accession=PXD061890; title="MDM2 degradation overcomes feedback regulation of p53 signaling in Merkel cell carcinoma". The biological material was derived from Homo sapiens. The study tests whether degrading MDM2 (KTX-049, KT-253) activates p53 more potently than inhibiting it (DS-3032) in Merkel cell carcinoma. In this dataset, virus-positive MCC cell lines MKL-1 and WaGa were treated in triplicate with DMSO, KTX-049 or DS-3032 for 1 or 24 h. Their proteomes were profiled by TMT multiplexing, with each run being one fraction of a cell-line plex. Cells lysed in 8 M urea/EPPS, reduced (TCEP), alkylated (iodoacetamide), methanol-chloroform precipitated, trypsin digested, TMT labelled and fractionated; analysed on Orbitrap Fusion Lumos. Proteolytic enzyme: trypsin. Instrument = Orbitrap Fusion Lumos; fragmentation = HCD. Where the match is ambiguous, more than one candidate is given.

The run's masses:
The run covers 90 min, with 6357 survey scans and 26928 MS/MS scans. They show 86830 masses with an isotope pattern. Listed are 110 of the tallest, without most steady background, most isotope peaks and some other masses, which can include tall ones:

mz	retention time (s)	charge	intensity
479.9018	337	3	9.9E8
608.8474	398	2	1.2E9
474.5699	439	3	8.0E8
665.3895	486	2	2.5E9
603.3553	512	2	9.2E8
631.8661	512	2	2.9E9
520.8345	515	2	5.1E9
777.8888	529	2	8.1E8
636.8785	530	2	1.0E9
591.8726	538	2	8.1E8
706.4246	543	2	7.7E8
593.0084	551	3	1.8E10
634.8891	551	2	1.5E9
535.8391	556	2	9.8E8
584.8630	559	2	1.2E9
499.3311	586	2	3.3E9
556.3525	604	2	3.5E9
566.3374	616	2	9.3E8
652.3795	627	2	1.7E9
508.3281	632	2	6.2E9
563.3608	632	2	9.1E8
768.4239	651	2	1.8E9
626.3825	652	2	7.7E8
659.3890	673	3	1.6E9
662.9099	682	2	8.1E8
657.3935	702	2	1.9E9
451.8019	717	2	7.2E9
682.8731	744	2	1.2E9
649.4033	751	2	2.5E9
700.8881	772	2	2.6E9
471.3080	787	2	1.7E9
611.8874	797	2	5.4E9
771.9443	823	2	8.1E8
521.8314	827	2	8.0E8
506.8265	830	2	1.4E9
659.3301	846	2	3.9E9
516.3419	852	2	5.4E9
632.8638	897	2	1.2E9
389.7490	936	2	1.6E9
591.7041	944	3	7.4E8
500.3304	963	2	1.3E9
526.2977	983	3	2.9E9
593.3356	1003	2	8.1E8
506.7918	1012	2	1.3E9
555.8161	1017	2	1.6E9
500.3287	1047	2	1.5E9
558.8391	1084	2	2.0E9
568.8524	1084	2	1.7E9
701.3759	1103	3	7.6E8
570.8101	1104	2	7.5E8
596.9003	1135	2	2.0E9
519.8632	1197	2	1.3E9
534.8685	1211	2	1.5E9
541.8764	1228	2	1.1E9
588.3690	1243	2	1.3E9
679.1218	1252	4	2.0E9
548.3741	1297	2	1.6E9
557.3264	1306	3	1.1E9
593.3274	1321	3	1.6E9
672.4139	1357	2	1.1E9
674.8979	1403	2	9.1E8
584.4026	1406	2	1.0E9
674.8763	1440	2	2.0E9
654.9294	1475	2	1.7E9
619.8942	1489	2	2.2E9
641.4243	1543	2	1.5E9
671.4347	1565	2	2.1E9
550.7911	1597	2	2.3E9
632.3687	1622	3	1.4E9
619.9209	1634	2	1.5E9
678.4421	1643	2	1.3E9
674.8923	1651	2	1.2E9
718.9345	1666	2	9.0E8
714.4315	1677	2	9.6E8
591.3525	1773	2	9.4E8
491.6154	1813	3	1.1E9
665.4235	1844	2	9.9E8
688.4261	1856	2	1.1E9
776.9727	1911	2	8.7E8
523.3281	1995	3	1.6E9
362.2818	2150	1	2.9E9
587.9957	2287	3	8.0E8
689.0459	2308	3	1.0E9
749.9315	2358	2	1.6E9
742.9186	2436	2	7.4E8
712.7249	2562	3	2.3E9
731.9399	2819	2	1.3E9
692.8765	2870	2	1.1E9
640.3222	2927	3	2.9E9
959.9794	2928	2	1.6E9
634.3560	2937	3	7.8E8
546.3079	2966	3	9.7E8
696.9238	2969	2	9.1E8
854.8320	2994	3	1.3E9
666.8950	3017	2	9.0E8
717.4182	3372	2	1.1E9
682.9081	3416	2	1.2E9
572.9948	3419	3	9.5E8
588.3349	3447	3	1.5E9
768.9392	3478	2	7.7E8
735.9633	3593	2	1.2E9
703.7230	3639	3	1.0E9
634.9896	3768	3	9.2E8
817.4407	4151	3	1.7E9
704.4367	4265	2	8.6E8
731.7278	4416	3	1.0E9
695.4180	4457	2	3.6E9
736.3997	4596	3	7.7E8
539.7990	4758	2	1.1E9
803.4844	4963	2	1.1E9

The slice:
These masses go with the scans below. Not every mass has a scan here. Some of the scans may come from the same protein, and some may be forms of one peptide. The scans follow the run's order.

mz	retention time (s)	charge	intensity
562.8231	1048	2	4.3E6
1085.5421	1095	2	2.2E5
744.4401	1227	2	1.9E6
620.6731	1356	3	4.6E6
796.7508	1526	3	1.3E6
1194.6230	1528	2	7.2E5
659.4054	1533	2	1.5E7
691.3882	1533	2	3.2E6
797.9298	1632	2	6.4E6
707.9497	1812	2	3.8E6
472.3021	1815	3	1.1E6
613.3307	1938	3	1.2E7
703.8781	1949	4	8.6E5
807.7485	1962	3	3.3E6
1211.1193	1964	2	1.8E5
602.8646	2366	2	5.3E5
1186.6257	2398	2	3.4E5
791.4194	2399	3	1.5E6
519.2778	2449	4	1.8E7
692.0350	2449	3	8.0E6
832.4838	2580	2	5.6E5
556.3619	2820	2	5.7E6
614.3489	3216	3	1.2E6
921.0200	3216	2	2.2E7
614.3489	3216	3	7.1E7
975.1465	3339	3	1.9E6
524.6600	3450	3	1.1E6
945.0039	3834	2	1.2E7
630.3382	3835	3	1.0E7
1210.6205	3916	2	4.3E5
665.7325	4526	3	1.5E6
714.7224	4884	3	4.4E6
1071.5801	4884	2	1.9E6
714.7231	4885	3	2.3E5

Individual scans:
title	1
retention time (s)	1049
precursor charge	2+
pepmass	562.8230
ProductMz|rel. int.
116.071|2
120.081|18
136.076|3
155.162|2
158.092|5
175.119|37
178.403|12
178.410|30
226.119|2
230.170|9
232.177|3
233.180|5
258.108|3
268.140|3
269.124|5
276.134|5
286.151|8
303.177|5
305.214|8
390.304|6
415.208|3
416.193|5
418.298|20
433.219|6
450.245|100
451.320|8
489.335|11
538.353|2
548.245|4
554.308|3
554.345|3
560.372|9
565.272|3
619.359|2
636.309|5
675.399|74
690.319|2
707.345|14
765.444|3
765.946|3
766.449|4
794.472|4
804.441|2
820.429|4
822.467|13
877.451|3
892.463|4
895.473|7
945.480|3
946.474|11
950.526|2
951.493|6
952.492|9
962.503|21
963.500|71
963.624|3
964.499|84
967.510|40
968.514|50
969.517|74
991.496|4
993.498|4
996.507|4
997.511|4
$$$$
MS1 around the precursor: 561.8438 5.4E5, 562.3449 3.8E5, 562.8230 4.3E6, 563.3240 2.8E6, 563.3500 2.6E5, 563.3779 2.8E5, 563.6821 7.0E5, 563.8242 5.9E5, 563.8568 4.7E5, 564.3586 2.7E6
Interpretation: [TMTpro]-LAADFQR
Posterior probability: 99%
Source protein: E3 UFM1-protein ligase 1 (UFL1, O94874)
Labelled peaks:
mz,ion
175.119,y(1)
303.177,y(2)
450.245,y(3)
565.272,y(4)
636.309,y(5)
707.345,y(6)
418.298,b(1)
489.335,b(2)
560.372,b(3)
675.399,b(4)
822.467,b(5)
950.526,b(6)
158.092,y(1)-NH3
286.151,y(2)-NH3
433.219,y(3)-NH3
548.245,y(4)-NH3
690.319,y(6)-NH3
390.304,a(1)
794.472,a(5)
554.308,prec-NH3++
258.108,internal AAD
120.081,immonium F
305.214,whole tag

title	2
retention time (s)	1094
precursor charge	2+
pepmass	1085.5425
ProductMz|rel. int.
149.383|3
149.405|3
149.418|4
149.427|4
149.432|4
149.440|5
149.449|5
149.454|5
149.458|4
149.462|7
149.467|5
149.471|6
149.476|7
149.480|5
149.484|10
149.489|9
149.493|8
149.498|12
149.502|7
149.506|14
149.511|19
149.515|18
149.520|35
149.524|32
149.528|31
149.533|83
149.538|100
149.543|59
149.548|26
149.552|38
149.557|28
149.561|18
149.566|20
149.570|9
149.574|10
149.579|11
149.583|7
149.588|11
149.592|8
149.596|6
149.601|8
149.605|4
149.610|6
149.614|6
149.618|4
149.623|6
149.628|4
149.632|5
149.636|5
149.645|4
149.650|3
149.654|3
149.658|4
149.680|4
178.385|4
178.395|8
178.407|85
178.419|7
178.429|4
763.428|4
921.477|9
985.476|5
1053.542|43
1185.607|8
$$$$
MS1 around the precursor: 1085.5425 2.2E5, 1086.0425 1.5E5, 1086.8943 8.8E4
Interpretation: [TMTpro]-SNSGLATYSPPM[Oxidation]GPVSER
Posterior probability: 60%
Source protein: Neurofibromin (NF1, P21359), if the peptide is right
Labelled peaks:
mz,ion
985.476,y(9)
763.428,b(5)
1185.607,b(9)
921.477,y(9)-CH4SO
1053.542,prec-CH4SO++

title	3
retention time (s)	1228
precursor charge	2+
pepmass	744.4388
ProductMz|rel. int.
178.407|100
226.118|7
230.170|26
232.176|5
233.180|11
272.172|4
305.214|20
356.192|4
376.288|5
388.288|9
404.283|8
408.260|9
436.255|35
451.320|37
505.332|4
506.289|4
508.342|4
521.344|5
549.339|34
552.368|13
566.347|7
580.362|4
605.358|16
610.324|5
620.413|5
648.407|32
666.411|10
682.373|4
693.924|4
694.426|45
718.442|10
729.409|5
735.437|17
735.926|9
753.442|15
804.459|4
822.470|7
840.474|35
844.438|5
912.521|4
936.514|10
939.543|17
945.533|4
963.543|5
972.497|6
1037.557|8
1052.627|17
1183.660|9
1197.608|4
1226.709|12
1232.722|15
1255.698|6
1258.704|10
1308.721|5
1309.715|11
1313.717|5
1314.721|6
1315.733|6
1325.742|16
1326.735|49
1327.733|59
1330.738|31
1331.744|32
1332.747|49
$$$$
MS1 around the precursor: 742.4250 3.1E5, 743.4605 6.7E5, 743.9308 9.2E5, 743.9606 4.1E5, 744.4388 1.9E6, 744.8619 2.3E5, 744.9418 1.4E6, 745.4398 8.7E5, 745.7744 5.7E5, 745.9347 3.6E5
Interpretation: [TMTpro]-MLVSSNTK[TMTpro]
Posterior probability: 99%
Source protein: KAT8 regulatory NSL complex subunit 3 (KANSL3, Q9P2N6)
Labelled peaks:
mz,ion
451.320,y(1)
552.368,y(2)
666.411,y(3)
753.442,y(4)
840.474,y(5)
939.543,y(6)
1052.627,y(7)
436.255,b(1)
549.339,b(2)
648.407,b(3)
735.437,b(4)
822.470,b(5)
936.514,b(6)
1037.557,b(7)
804.459,b(5)-H2O
408.260,a(1)
521.344,a(2)
620.413,a(3)
735.926,prec-NH3++
305.214,whole tag

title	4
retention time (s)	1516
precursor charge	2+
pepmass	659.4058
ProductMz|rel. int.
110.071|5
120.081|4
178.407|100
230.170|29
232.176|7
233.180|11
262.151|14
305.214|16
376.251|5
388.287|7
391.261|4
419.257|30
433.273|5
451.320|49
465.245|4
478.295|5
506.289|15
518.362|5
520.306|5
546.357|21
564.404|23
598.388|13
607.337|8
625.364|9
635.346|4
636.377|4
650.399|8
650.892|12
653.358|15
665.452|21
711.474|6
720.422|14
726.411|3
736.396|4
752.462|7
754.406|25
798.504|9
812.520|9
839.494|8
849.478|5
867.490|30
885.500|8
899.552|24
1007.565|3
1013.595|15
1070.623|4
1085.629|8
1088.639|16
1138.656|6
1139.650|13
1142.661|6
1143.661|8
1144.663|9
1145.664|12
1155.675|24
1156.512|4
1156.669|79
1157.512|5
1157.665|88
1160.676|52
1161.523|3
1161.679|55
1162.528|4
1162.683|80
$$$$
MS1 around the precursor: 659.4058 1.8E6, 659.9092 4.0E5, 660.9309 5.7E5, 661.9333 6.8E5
Interpretation: [TMTpro]-GGSFTIK[TMTpro]
Posterior probability: 30%
Labelled peaks:
mz,ion
451.320,y(1)
564.404,y(2)
665.452,y(3)
812.520,y(4)
899.552,y(5)
419.257,b(2)
506.289,b(3)
653.358,b(4)
754.406,b(5)
867.490,b(6)
635.346,b(4)-H2O
736.396,b(5)-H2O
849.478,b(6)-H2O
391.261,a(2)
478.295,a(3)
625.364,a(4)
726.411,a(5)
839.494,a(6)
650.399,prec-H2O++
650.892,prec-NH3++
120.081,immonium F
305.214,whole tag

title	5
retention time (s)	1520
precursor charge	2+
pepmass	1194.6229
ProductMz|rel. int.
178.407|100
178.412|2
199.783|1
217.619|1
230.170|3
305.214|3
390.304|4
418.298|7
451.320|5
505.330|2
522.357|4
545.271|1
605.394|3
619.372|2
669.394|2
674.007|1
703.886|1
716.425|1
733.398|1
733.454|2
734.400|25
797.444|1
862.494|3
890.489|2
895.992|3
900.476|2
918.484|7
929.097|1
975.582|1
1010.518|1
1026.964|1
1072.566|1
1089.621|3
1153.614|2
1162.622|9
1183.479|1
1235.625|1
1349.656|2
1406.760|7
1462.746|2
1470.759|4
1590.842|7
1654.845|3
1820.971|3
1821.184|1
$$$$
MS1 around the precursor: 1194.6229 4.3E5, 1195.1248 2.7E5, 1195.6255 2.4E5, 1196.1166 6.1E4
Interpretation: [TMTpro]-ISNDPSPGYNIEQM[Oxidation]AK[TMTpro]
Posterior probability: 99%
Source protein: tRNA N6-adenosine threonylcarbamoyltransferase (OSGEP, Q9NPF4)
Labelled peaks:
mz,ion
451.320,y(1)
522.357,y(2)
669.394,y(3)
797.444,y(4)
1153.614,y(7)
1470.759,y(10)
1654.845,y(12)
418.298,b(1)
505.330,b(2)
619.372,b(3)
734.400,b(4)
918.484,b(6)
1072.566,b(8)
1235.625,b(9)
1349.656,b(10)
1462.746,b(11)
605.394,y(3)-CH4SO
733.454,y(4)-CH4SO
862.494,y(5)-CH4SO
975.582,y(6)-CH4SO
1089.621,y(7)-CH4SO
1406.760,y(10)-CH4SO
1590.842,y(12)-CH4SO
900.476,b(6)-H2O
390.304,a(1)
890.489,a(6)
1162.622,prec-CH4SO++
545.271,internal PGYNI
305.214,whole tag

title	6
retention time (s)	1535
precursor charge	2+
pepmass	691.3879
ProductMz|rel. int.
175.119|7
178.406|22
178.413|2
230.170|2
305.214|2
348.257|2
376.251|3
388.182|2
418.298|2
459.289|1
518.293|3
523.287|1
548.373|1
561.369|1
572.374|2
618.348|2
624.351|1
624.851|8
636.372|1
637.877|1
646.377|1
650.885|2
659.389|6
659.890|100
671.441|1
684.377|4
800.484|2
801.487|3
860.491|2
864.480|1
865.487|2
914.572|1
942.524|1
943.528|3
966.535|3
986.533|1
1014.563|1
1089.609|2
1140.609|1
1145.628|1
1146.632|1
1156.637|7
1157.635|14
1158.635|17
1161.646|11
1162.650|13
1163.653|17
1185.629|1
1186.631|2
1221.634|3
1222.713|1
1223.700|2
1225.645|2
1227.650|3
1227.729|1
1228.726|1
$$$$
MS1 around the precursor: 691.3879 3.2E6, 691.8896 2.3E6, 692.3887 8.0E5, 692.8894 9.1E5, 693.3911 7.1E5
Interpretation: [TMTpro]-AM[Oxidation]LVEITER
Posterior probability: 65%
Source protein: tRNA N6-adenosine threonylcarbamoyltransferase (OSGEP, Q9NPF4), if the peptide is right
Labelled peaks:
mz,ion
175.119,y(1)
518.293,y(4)
376.251,b(1)
523.287,b(2)
636.372,b(3)
864.480,b(5)
388.182,y(3)-NH3
942.524,y(8)-CH4SO
459.289,b(2)-CH4SO
572.374,b(3)-CH4SO
671.441,b(4)-CH4SO
800.484,b(5)-CH4SO
348.257,a(1)
659.389,prec-CH4SO++
305.214,whole tag

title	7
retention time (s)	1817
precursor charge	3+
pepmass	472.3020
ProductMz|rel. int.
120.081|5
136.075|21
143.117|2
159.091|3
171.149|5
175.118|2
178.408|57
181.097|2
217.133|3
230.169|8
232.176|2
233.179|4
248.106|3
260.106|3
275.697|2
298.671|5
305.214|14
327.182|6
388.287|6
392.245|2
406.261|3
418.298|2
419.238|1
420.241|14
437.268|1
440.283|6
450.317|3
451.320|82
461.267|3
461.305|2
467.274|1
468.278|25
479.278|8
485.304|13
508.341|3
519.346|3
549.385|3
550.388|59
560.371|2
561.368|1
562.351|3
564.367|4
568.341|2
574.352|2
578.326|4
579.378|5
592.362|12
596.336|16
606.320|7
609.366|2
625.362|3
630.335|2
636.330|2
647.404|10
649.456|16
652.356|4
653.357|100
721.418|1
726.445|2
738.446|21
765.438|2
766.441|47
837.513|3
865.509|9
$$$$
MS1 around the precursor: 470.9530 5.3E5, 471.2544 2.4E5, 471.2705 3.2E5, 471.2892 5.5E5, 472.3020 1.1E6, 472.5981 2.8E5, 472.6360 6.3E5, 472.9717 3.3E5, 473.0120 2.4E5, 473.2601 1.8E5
Interpretation: [TMTpro]-YQGLVVK[TMTpro]
Posterior probability: 99%
Source protein: E3 UFM1-protein ligase 1 (UFL1, O94874) (or a close relative)
Labelled peaks:
mz,ion
451.320,y(1)
550.388,y(2)
275.697,y(2)++
649.456,y(3)
468.278,b(1)
596.336,b(2)
653.357,b(3)
766.441,b(4)
865.509,b(5)
578.326,b(2)-H2O
636.330,b(3)-NH3
440.283,a(1)
568.341,a(2)
625.362,a(3)
738.446,a(4)
837.513,a(5)
136.075,immonium Y
305.214,whole tag

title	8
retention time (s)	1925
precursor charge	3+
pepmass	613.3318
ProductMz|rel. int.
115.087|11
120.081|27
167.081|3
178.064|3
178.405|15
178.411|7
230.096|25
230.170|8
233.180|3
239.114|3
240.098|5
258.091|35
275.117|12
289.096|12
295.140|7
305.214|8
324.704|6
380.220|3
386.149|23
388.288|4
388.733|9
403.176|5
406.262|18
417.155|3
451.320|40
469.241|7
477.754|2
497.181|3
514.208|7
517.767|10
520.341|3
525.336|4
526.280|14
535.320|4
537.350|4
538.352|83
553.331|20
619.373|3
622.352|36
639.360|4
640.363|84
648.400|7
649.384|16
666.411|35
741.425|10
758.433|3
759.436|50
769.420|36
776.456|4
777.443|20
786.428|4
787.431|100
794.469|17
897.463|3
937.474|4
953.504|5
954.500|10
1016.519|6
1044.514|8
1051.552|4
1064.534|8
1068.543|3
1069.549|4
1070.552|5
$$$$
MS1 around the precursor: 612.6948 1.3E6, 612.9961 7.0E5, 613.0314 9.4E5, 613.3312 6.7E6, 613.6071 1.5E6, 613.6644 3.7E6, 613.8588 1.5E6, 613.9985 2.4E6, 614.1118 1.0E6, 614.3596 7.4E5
Interpretation: [TMTpro]-TFSFPC[Carbamidomethyl]QQSK[TMTpro]
Posterior probability: 99%
Source protein: Hexokinase-1 (HK1, P19367)
Labelled peaks:
mz,ion
451.320,y(1)
538.352,y(2)
666.411,y(3)
794.469,y(4)
954.500,y(5)
477.754,y(5)++
1051.552,y(6)
526.280,y(6)++
406.262,b(1)
553.331,b(2)
640.363,b(3)
787.431,b(4)
1044.514,b(6)
520.341,y(2)-H2O
648.400,y(3)-H2O
649.384,y(3)-NH3
324.704,y(3)-H2O++
776.456,y(4)-H2O
777.443,y(4)-NH3
388.733,y(4)-H2O++
937.474,y(5)-NH3
469.241,y(5)-NH3++
517.767,y(6)-NH3++
535.320,b(2)-H2O
622.352,b(3)-H2O
769.420,b(4)-H2O
525.336,a(2)
759.436,a(4)
1016.519,a(6)
230.096,internal PC[Carbamidomethyl]-CO
258.091,internal PC[Carbamidomethyl]
289.096,internal C[Carbamidomethyl]Q
386.149,internal PC[Carbamidomethyl]Q
417.155,internal C[Carbamidomethyl]QQ
514.208,internal PC[Carbamidomethyl]QQ
120.081,immonium F
305.214,whole tag

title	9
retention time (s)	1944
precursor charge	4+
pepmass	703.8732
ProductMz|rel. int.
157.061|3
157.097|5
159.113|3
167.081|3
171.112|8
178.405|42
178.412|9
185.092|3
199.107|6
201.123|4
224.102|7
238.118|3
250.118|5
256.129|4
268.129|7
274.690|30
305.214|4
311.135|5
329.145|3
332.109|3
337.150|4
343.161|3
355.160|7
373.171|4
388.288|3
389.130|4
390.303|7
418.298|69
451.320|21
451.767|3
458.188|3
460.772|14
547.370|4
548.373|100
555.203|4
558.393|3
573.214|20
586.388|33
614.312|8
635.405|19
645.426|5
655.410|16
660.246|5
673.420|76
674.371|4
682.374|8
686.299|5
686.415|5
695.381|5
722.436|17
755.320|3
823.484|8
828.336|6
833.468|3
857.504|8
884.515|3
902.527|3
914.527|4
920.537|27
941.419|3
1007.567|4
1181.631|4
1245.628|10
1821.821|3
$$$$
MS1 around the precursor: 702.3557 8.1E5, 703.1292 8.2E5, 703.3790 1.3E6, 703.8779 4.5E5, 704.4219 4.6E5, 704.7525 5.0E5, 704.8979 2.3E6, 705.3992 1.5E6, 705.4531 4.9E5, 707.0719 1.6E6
Interpretation: [TMTpro]-LPASPSGSEDLSSVSSSPTSSPK[TMTpro]
Posterior probability: 99%
Source protein: KAT8 regulatory NSL complex subunit 3 (KANSL3, Q9P2N6)
Labelled peaks:
mz,ion
451.320,y(1)
548.373,y(2)
274.690,y(2)++
635.405,y(3)
722.436,y(4)
823.484,y(5)
920.537,y(6)
460.772,y(6)++
1007.567,y(7)
1181.631,y(9)
418.298,b(1)
586.388,b(3)
673.420,b(4)
857.504,b(6)
914.527,b(7)
1245.628,b(10)
902.527,y(6)-H2O
451.767,y(6)-H2O++
655.410,b(4)-H2O
390.303,a(1)
558.393,a(3)
645.426,a(4)
157.097,internal SP-CO
167.081,internal SP-H2O
171.112,internal PT-CO
185.092,internal SP
199.107,internal PT
201.123,internal LS
238.118,internal PAS-H2O
256.129,internal PAS
329.145,internal SPSG
332.109,internal SED
343.161,internal ASPS
373.171,internal SSPT
389.130,internal GSED
458.188,internal PSGSE
573.214,internal PSGSED
305.214,whole tag

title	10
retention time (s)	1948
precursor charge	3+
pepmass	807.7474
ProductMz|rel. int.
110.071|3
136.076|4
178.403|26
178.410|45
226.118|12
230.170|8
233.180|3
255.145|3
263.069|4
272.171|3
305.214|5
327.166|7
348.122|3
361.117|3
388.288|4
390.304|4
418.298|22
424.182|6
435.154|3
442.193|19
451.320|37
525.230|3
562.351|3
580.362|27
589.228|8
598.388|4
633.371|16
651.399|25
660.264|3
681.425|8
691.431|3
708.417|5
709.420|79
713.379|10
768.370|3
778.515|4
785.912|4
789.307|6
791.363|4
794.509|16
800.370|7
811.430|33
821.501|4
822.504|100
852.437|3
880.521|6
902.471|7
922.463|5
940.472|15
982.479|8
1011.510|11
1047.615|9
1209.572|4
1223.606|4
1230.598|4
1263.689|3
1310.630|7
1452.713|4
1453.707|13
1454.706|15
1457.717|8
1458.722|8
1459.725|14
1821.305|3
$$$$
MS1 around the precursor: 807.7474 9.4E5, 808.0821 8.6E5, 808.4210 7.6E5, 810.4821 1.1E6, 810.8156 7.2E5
Interpretation: [TMTpro]-LYQIPQTDM[Oxidation]AEC[Carbamidomethyl]AEK[TMTpro]
Posterior probability: 99%
Source protein: Neurofibromin (NF1, P21359)
Labelled peaks:
mz,ion
451.320,y(1)
580.362,y(2)
651.399,y(3)
811.430,y(4)
940.472,y(5)
1011.510,y(6)
800.370,y(11)++
418.298,b(1)
709.420,b(3)
822.504,b(4)
1047.615,b(6)
1263.689,b(8)
562.351,y(2)-H2O
922.463,y(5)-H2O
1209.572,y(8)-CH4SO
768.370,y(11)-CH4SO++
791.363,y(11)-H2O++
390.304,a(1)
681.425,a(3)
794.509,a(4)
226.118,internal PQ
263.069,internal DM[Oxidation]
327.166,internal PQT
348.122,internal M[Oxidation]AE
361.117,internal AEC[Carbamidomethyl]
435.154,internal TDM[Oxidation]A
442.193,internal PQTD
589.228,internal PQTDM[Oxidation]
660.264,internal PQTDM[Oxidation]A
136.076,immonium Y
305.214,whole tag

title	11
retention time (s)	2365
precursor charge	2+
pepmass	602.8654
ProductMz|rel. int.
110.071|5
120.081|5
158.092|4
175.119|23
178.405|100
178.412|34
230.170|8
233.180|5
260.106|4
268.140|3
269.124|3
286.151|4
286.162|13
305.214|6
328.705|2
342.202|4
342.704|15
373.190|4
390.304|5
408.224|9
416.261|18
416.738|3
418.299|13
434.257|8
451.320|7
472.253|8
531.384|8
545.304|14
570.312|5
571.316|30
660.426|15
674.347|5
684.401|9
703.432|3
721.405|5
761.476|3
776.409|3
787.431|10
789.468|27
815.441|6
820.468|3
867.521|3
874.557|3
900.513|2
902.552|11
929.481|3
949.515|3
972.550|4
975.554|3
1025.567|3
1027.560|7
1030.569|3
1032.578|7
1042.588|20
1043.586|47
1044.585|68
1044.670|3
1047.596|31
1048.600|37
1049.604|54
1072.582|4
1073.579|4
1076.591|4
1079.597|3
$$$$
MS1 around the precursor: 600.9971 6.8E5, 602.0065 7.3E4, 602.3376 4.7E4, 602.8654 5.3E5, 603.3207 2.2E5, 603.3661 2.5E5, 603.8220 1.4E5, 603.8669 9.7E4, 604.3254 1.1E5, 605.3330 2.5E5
Interpretation: [TMTpro]-LLEELQR
Posterior probability: 70%
Runners-up: [TMTpro]-LIEELQR [25%]
The sequence fits with Ile and with Leu.
Source protein: Myotubularin-related protein 5 (SBF1, O95248) (or a close relative)
Labelled peaks (best match):
mz,ion
175.119,y(1)
416.261,y(3)
545.304,y(4)
674.347,y(5)
787.431,y(6)
418.299,b(1)
531.384,b(2)
660.426,b(3)
789.468,b(4)
902.552,b(5)
158.092,y(1)-NH3
286.151,y(2)-NH3
390.304,a(1)
761.476,a(4)
874.557,a(5)
305.214,whole tag

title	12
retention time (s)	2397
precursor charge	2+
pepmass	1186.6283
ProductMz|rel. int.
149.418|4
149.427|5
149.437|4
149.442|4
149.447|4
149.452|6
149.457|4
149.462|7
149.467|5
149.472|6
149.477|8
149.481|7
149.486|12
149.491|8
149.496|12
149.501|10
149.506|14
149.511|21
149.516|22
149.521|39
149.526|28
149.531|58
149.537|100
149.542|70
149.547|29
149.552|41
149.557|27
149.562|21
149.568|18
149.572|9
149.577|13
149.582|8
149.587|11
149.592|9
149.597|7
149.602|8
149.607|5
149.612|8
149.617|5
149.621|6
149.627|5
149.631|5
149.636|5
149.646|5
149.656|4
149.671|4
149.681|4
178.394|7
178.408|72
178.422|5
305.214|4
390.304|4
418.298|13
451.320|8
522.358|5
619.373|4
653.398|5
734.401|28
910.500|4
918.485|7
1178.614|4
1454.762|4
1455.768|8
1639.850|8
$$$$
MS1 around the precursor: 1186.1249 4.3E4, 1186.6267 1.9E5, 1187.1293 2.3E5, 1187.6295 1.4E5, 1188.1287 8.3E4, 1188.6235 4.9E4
Compared with scan 5, this peptide measures about 15.99 Da lighter. Shared peaks include that scan's b(1), b(3), b(4), b(6), y(1) and y(2). Shifted by that mass: scan 5's y(3) to 653.398, y(10) to 1454.762.
Interpretation: [TMTpro]-ISNDPSPGYNIEQMAK[TMTpro]
Posterior probability: 90%
Source protein: tRNA N6-adenosine threonylcarbamoyltransferase (OSGEP, Q9NPF4)
Labelled peaks:
mz,ion
451.320,y(1)
522.358,y(2)
653.398,y(3)
910.500,y(5)
1454.762,y(10)
418.298,b(1)
619.373,b(3)
734.401,b(4)
918.485,b(6)
390.304,a(1)
305.214,whole tag

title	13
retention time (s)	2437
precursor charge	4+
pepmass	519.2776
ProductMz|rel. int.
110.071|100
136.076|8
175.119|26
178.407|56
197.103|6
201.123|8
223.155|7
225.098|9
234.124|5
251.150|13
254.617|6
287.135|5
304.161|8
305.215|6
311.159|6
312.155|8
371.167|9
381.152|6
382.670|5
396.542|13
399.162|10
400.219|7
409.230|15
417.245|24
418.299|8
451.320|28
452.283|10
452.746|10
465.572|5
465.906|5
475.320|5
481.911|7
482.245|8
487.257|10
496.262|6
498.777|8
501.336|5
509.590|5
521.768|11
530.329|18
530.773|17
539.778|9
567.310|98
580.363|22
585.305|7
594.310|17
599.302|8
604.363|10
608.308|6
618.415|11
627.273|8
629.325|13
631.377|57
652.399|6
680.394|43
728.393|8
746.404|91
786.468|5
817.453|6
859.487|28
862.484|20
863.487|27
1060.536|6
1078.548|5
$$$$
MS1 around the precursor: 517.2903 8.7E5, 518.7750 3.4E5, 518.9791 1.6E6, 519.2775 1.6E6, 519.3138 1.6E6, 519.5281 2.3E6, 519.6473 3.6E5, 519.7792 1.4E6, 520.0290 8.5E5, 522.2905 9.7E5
Interpretation: [TMTpro]-FDLHSSSHIDTLLER
Posterior probability: 99%
Source protein: Serine/threonine-protein phosphatase 6 regulatory subunit 3 (PPP6R3, Q5H9R7)
Labelled peaks:
mz,ion
175.119,y(1)
304.161,y(2)
417.245,y(3)
530.329,y(4)
631.377,y(5)
746.404,y(6)
859.487,y(7)
498.777,y(8)++
629.325,y(11)++
465.572,y(12)+++
452.283,b(1)
567.310,b(2)
680.394,b(3)
817.453,b(4)
409.230,b(4)++
452.746,b(5)++
496.262,b(6)++
1078.548,b(7)
539.778,b(7)++
608.308,b(8)++
481.911,b(10)+++
287.135,y(2)-NH3
400.219,y(3)-NH3
728.393,y(6)-H2O
487.257,b(6)-H2O++
1060.536,b(7)-H2O
530.773,b(7)-H2O++
599.302,b(8)-H2O++
652.399,a(3)
197.103,internal HS-CO
223.155,internal LH-CO
225.098,internal HS
251.150,internal LH
399.162,internal HSSS
110.071,immonium H
305.215,whole tag
465.906,y(12)+++ isotope
482.245,b(10)+++ isotope

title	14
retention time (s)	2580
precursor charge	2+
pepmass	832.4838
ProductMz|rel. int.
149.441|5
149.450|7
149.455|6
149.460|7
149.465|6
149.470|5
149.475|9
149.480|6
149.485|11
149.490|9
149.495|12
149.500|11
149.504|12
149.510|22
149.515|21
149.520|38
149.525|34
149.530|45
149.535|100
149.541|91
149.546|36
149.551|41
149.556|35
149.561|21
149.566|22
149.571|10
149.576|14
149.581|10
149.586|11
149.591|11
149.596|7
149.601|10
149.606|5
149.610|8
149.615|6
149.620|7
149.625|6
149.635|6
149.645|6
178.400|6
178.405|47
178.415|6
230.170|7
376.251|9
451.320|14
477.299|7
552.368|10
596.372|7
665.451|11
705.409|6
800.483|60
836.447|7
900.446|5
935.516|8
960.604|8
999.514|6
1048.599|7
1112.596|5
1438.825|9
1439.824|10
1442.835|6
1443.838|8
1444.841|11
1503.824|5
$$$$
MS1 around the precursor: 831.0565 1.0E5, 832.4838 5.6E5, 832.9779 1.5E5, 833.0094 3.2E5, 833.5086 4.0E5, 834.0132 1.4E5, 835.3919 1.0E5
Interpretation: [TMTpro]-ATFM[Oxidation]EVLTK[TMTpro]
Posterior probability: 90%
Source protein: Neurofibromin (NF1, P21359)
Labelled peaks:
mz,ion
451.320,y(1)
552.368,y(2)
665.451,y(3)
376.251,b(1)
477.299,b(2)
900.446,b(5)
999.514,b(6)
1112.596,b(7)
836.447,b(5)-CH4SO
935.516,b(6)-CH4SO
1048.599,b(7)-CH4SO
596.372,a(3)
800.483,prec-CH4SO++

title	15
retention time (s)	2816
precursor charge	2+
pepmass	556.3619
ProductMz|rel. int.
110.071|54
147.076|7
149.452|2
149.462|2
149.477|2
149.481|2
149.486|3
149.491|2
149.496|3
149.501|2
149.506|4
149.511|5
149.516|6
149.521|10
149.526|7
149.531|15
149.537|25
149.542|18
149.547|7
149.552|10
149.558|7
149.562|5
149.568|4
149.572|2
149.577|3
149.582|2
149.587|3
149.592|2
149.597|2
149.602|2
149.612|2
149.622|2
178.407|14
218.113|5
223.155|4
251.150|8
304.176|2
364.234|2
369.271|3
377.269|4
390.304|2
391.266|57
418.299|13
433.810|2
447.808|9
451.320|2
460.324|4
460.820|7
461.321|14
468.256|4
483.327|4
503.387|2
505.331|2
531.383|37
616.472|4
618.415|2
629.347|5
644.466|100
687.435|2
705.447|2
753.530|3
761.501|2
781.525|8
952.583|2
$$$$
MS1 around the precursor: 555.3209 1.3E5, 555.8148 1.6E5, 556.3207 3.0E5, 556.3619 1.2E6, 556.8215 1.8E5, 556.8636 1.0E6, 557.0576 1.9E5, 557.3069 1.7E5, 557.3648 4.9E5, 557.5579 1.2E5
Interpretation: [TMTpro]-LIIHLAQ
Posterior probability: 45%
Runners-up: [TMTpro]-LLLHLAQ [45%]
The sequence fits with Ile and with Leu.
Source protein: Transmembrane prolyl 4-hydroxylase (P4HTM, Q9NXG6) (or a close relative)
Labelled peaks (best match):
mz,ion
147.076,y(1)
218.113,y(2)
468.256,y(4)
418.299,b(1)
531.383,b(2)
644.466,b(3)
781.525,b(4)
391.266,b(4)++
447.808,b(5)++
483.327,b(6)++
390.304,a(1)
503.387,a(2)
616.472,a(3)
753.530,a(4)
223.155,internal IH-CO
251.150,internal IH
364.234,internal IIH
110.071,immonium H

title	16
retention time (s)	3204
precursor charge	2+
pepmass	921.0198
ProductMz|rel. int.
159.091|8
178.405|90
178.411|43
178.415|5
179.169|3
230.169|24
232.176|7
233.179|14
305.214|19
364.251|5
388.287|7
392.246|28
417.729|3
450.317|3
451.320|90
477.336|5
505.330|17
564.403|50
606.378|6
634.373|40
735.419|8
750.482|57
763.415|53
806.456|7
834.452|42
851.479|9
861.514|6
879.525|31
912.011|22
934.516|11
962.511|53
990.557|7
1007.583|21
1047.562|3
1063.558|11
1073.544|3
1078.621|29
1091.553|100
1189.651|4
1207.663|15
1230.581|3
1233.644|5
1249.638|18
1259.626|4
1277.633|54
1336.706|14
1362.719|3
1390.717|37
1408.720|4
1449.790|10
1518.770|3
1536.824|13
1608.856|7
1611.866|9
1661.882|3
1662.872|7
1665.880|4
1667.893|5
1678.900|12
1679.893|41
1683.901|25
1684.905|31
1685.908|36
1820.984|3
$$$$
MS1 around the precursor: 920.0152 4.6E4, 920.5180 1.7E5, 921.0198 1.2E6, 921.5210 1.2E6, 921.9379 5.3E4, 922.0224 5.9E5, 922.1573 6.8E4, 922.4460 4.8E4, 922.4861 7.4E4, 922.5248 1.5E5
Interpretation: [TMTpro]-SLEEAQEWLK[TMTpro]
Posterior probability: 99%
Source protein: Ethylmalonyl-CoA decarboxylase (ECHDC1, Q9NTX5)
Labelled peaks:
mz,ion
451.320,y(1)
564.403,y(2)
750.482,y(3)
879.525,y(4)
1007.583,y(5)
1078.621,y(6)
1207.663,y(7)
1336.706,y(8)
1449.790,y(9)
392.246,b(1)
505.330,b(2)
634.373,b(3)
763.415,b(4)
834.452,b(5)
962.511,b(6)
1091.553,b(7)
1277.633,b(8)
1390.717,b(9)
861.514,y(4)-H2O
990.557,y(5)-NH3
1189.651,y(7)-H2O
1073.544,b(7)-H2O
1259.626,b(8)-H2O
364.251,a(1)
477.336,a(2)
606.378,a(3)
735.419,a(4)
806.456,a(5)
934.516,a(6)
1063.558,a(7)
1249.638,a(8)
1362.719,a(9)
912.011,prec-H2O++
159.091,immonium W
305.214,whole tag

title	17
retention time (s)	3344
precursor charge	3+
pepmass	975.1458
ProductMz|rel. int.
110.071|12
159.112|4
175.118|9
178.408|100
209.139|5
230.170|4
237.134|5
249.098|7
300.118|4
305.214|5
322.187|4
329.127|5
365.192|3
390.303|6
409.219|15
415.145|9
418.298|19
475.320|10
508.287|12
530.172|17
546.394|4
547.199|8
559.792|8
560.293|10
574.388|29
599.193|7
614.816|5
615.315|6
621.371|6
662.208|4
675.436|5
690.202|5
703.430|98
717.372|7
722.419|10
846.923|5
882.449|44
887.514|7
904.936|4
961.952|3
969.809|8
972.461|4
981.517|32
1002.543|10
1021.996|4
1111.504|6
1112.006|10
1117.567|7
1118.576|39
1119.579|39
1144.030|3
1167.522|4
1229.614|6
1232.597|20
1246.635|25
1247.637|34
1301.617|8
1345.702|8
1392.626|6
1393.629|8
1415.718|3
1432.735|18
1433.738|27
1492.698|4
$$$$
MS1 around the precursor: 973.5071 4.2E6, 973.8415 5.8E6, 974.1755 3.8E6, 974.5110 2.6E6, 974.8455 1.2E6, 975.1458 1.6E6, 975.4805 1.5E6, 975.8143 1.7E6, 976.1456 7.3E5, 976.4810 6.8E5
Interpretation: [TMTpro]-LGVEPSDDDC[Carbamidomethyl]VSVQHVC[Carbamidomethyl]TIVSFR
Posterior probability: 99%
Source protein: Hexokinase-1 (HK1, P19367)
Labelled peaks:
mz,ion
175.118,y(1)
322.187,y(2)
409.219,y(3)
508.287,y(4)
621.371,y(5)
722.419,y(6)
882.449,y(7)
981.517,y(8)
1118.576,y(9)
559.792,y(9)++
1246.635,y(10)
1345.702,y(11)
1432.735,y(12)
418.298,b(1)
475.320,b(2)
574.388,b(3)
703.430,b(4)
887.514,b(6)
1002.543,b(7)
1117.567,b(8)
1232.597,b(9)
1392.626,b(10)
1301.617,b(21)++
1229.614,y(10)-NH3
614.816,y(10)-H2O++
1415.718,y(12)-NH3
390.303,a(1)
546.394,a(3)
675.436,a(4)
209.139,internal HV-CO
237.134,internal HV
300.118,internal PSD
365.192,internal VQH
415.145,internal PSDD
530.172,internal PSDDD
690.202,internal PSDDDC[Carbamidomethyl]
110.071,immonium H
305.214,whole tag
560.293,y(9)++ isotope
615.315,y(10)-H2O++ isotope
1119.579,y(9) isotope
1247.637,y(10) isotope
1393.629,b(10) isotope
1433.738,y(12) isotope

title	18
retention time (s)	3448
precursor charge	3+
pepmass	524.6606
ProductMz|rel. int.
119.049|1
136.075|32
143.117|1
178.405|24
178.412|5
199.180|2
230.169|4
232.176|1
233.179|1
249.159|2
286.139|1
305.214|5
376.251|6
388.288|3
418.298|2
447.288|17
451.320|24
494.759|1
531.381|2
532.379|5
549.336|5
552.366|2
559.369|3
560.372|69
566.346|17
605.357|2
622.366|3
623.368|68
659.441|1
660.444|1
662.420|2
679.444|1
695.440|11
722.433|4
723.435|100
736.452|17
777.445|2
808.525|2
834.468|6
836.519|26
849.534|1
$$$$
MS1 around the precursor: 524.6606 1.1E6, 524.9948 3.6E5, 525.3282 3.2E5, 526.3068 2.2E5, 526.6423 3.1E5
Interpretation: [TMTpro]-AALYILGDK[TMTpro]
Posterior probability: 99%
Source protein: Myotubularin-related protein 5 (SBF1, O95248)
Labelled peaks:
mz,ion
451.320,y(1)
566.346,y(2)
623.368,y(3)
736.452,y(4)
849.534,y(5)
376.251,b(1)
447.288,b(2)
560.372,b(3)
723.435,b(4)
836.519,b(5)
605.357,y(3)-H2O
532.379,a(3)
695.440,a(4)
808.525,a(5)
286.139,internal LGD
136.075,immonium Y
305.214,whole tag

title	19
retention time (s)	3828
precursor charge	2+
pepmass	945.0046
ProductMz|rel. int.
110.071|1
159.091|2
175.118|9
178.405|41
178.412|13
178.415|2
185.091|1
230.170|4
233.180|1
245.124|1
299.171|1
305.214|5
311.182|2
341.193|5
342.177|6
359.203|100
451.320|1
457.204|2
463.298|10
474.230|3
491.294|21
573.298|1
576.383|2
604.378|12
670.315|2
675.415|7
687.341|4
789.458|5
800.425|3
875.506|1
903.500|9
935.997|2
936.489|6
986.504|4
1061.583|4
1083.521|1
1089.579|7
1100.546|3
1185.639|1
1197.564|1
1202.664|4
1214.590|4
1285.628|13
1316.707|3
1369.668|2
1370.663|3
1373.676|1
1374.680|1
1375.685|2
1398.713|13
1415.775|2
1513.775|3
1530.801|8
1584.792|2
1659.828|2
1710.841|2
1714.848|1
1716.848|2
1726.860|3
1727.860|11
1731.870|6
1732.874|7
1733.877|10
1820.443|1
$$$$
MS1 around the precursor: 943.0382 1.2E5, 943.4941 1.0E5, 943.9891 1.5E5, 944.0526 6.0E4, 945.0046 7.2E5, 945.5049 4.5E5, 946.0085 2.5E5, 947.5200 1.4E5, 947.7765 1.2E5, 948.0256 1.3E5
Interpretation: [TMTpro]-WIANNWINVDPSR
Posterior probability: 99%
Source protein: Transmembrane prolyl 4-hydroxylase (P4HTM, Q9NXG6)
Labelled peaks:
mz,ion
175.118,y(1)
359.203,y(3)
474.230,y(4)
573.298,y(5)
687.341,y(6)
800.425,y(7)
986.504,y(8)
1100.546,y(9)
1214.590,y(10)
1285.628,y(11)
1398.713,y(12)
491.294,b(1)
604.378,b(2)
675.415,b(3)
789.458,b(4)
903.500,b(5)
1089.579,b(6)
1202.664,b(7)
1316.707,b(8)
1415.775,b(9)
1530.801,b(10)
245.124,y(2)-NH3
341.193,y(3)-H2O
342.177,y(3)-NH3
457.204,y(4)-NH3
670.315,y(6)-NH3
1083.521,y(9)-NH3
1197.564,y(10)-NH3
1185.639,b(7)-NH3
1513.775,b(10)-NH3
463.298,a(1)
576.383,a(2)
875.506,a(5)
1061.583,a(6)
935.997,prec-H2O++
936.489,prec-NH3++
185.091,internal PS
299.171,internal IAN
159.091,immonium W
305.214,whole tag

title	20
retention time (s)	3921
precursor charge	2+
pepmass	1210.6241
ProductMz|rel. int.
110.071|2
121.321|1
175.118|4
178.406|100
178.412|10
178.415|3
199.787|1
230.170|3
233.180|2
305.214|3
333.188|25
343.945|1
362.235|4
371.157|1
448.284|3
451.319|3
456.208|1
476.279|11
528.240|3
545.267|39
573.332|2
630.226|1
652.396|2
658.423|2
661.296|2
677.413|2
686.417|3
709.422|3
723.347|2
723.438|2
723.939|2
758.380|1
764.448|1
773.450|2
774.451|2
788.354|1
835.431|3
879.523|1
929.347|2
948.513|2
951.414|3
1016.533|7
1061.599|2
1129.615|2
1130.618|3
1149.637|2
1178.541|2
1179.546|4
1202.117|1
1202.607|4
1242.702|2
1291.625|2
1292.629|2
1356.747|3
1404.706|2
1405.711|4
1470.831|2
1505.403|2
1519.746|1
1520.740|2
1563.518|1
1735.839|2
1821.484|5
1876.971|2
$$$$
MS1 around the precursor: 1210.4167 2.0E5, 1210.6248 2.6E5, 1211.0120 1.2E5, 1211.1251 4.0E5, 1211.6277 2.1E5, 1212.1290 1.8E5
Interpretation: [TMTpro]-GNPLSQDILNLYQDPDGTR
Posterior probability: 99%
Source protein: CCR4-NOT transcription complex subunit 6-like (CNOT6L, Q96LI5)
Labelled peaks:
mz,ion
175.118,y(1)
333.188,y(3)
545.267,y(5)
788.354,y(7)
951.414,y(8)
1178.541,y(10)
1291.625,y(11)
1404.706,y(12)
1519.746,y(13)
362.235,b(1)
476.279,b(2)
573.332,b(3)
686.417,b(4)
773.450,b(5)
1016.533,b(7)
1129.615,b(8)
1242.702,b(9)
1356.747,b(10)
528.240,y(5)-NH3
448.284,a(2)
658.423,a(4)
1202.117,prec-NH3++
371.157,internal PDGT
305.214,whole tag
1130.618,b(8) isotope
1292.629,y(11) isotope
1520.740,y(13) isotope

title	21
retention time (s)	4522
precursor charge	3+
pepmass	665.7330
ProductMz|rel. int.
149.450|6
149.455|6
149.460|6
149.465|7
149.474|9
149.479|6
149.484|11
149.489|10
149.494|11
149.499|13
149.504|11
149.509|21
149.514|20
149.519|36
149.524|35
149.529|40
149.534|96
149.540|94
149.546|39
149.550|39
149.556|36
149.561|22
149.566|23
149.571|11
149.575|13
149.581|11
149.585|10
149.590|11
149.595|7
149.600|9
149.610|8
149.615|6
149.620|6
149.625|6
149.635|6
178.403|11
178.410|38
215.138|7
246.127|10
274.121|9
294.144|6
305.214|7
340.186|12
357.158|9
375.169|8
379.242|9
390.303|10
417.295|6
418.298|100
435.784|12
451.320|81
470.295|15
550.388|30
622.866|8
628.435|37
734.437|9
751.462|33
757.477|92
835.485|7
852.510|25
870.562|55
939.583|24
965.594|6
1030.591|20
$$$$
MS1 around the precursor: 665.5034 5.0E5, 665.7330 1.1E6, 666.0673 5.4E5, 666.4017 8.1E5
Interpretation: [TMTpro]-IPLELC[Carbamidomethyl]LTSNVK[TMTpro]
Posterior probability: 99%
Source protein: N6-Methyl-AMP deaminase (MAPDA, Q6DHV7)
Labelled peaks:
mz,ion
451.320,y(1)
550.388,y(2)
751.462,y(4)
852.510,y(5)
965.594,y(6)
418.298,b(1)
628.435,b(3)
757.477,b(4)
870.562,b(5)
1030.591,b(6)
734.437,y(4)-NH3
835.485,y(5)-NH3
390.303,a(1)
340.186,internal PLE
357.158,internal C[Carbamidomethyl]LT-H2O
375.169,internal C[Carbamidomethyl]LT
305.214,whole tag

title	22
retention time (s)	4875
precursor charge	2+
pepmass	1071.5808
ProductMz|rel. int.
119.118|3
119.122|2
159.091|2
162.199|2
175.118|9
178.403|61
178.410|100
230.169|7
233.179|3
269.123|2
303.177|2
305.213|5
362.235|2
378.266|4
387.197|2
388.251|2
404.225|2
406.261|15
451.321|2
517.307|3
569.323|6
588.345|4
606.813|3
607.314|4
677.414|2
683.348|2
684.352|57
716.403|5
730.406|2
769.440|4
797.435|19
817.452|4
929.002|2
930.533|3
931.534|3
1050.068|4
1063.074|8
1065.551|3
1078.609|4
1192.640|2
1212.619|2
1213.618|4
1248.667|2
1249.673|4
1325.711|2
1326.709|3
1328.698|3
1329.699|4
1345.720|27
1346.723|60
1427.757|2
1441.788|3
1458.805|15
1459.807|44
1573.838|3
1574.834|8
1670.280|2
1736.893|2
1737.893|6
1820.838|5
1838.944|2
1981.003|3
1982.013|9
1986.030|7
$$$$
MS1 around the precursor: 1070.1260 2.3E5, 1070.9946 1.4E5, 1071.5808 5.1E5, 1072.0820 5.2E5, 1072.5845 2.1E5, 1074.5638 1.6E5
Interpretation: [TMTpro]-TYDLPGNFLTQALTQR
Posterior probability: 99%
Source protein: E3 UFM1-protein ligase 1 (UFL1, O94874)
Labelled peaks:
mz,ion
175.118,y(1)
303.177,y(2)
404.225,y(3)
517.307,y(4)
588.345,y(5)
716.403,y(6)
817.452,y(7)
930.533,y(8)
1248.667,y(11)
1345.720,y(12)
1458.805,y(13)
1573.838,y(14)
1736.893,y(15)
406.261,b(1)
569.323,b(2)
684.352,b(3)
797.435,b(4)
1065.551,b(7)
1212.619,b(8)
1325.711,b(9)
387.197,y(3)-NH3
1328.698,y(12)-NH3
1441.788,y(13)-NH3
378.266,a(1)
769.440,a(4)
269.123,internal PGN
305.213,whole tag
931.534,y(8) isotope
1326.709,b(9) isotope
1329.699,y(12)-NH3 isotope

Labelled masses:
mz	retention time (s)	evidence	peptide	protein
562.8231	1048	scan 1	[TMTpro]-LAADFQR	UFL1
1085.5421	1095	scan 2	[TMTpro]-SNSGLATYSPPM[Oxidation]GPVSER (uncertain)	NF1, if the peptide is right
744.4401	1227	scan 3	[TMTpro]-MLVSSNTK[TMTpro]	KANSL3
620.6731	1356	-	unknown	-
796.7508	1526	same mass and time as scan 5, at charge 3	[TMTpro]-ISNDPSPGYNIEQM[Oxidation]AK[TMTpro]	OSGEP
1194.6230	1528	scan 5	[TMTpro]-ISNDPSPGYNIEQM[Oxidation]AK[TMTpro]	OSGEP
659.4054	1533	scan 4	[TMTpro]-GGSFTIK[TMTpro] (only a guess)	-
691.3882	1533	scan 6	[TMTpro]-AM[Oxidation]LVEITER (uncertain)	OSGEP, if the peptide is right
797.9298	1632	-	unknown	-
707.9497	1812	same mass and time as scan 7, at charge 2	[TMTpro]-YQGLVVK[TMTpro]	UFL1 (or a close relative)
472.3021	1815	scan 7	[TMTpro]-YQGLVVK[TMTpro]	UFL1 (or a close relative)
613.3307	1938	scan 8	[TMTpro]-TFSFPC[Carbamidomethyl]QQSK[TMTpro]	HK1
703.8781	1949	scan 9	[TMTpro]-LPASPSGSEDLSSVSSSPTSSPK[TMTpro]	KANSL3
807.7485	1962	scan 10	[TMTpro]-LYQIPQTDM[Oxidation]AEC[Carbamidomethyl]AEK[TMTpro]	NF1
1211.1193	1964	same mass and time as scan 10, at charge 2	[TMTpro]-LYQIPQTDM[Oxidation]AEC[Carbamidomethyl]AEK[TMTpro]	NF1
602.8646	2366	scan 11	[TMTpro]-LLEELQR (I or L uncertain)	SBF1 (or a close relative)
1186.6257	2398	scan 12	[TMTpro]-ISNDPSPGYNIEQMAK[TMTpro]	OSGEP
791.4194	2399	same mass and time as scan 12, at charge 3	[TMTpro]-ISNDPSPGYNIEQMAK[TMTpro]	OSGEP
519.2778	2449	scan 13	[TMTpro]-FDLHSSSHIDTLLER	PPP6R3
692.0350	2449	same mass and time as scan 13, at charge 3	[TMTpro]-FDLHSSSHIDTLLER	PPP6R3
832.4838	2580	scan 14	[TMTpro]-ATFM[Oxidation]EVLTK[TMTpro]	NF1
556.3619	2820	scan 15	[TMTpro]-LIIHLAQ (I or L uncertain)	P4HTM (or a close relative)
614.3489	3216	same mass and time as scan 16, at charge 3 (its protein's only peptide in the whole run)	[TMTpro]-SLEEAQEWLK[TMTpro]	ECHDC1 (rests on one peptide)
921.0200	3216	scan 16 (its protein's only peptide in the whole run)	[TMTpro]-SLEEAQEWLK[TMTpro]	ECHDC1 (rests on one peptide)
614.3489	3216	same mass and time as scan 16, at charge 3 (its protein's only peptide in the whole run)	[TMTpro]-SLEEAQEWLK[TMTpro]	ECHDC1 (rests on one peptide)
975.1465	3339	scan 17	[TMTpro]-LGVEPSDDDC[Carbamidomethyl]VSVQHVC[Carbamidomethyl]TIVSFR	HK1
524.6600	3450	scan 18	[TMTpro]-AALYILGDK[TMTpro]	SBF1
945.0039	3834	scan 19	[TMTpro]-WIANNWINVDPSR	P4HTM
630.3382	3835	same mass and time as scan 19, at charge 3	[TMTpro]-WIANNWINVDPSR	P4HTM
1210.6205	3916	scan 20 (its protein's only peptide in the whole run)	[TMTpro]-GNPLSQDILNLYQDPDGTR	CNOT6L (rests on one peptide)
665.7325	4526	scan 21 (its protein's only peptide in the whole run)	[TMTpro]-IPLELC[Carbamidomethyl]LTSNVK[TMTpro]	MAPDA (rests on one peptide)
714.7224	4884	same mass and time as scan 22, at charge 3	[TMTpro]-TYDLPGNFLTQALTQR	UFL1
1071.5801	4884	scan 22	[TMTpro]-TYDLPGNFLTQALTQR	UFL1
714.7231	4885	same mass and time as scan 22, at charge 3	[TMTpro]-TYDLPGNFLTQALTQR	UFL1

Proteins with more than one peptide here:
- Scans 1, 7 and 22: 3 peptides of E3 UFM1-protein ligase 1 (UFL1, O94874). These scans cover residues 11-17, 145-160 and 731-737 of its 794 residues. 1 of the peptides could also come from a close relative.
- Scans 3 and 9: 2 peptides of KAT8 regulatory NSL complex subunit 3 (KANSL3, Q9P2N6). These scans cover residues 229-236 and 520-542 of its 904 residues.
- Scans 8 and 17: 2 peptides of Hexokinase-1 (HK1, P19367). These scans cover residues 153-162 and 359-381 of its 917 residues.
- Scans 10 and 14: 2 peptides of Neurofibromin (NF1, P21359). These scans cover residues 234-248 and 1177-1185 of its 2839 residues. Scan 2 may belong here too.
- Scans 11 and 18: 2 peptides of Myotubularin-related protein 5 (SBF1, O95248). These scans cover residues 1325-1333 and 1654-1660 of its 1868 residues. 1 of the peptides could also come from a close relative.
- Scans 15 and 19: 2 peptides of Transmembrane prolyl 4-hydroxylase (P4HTM, Q9NXG6). These scans cover residues 158-164 and 452-464 of its 502 residues. 1 of the peptides could also come from a close relative.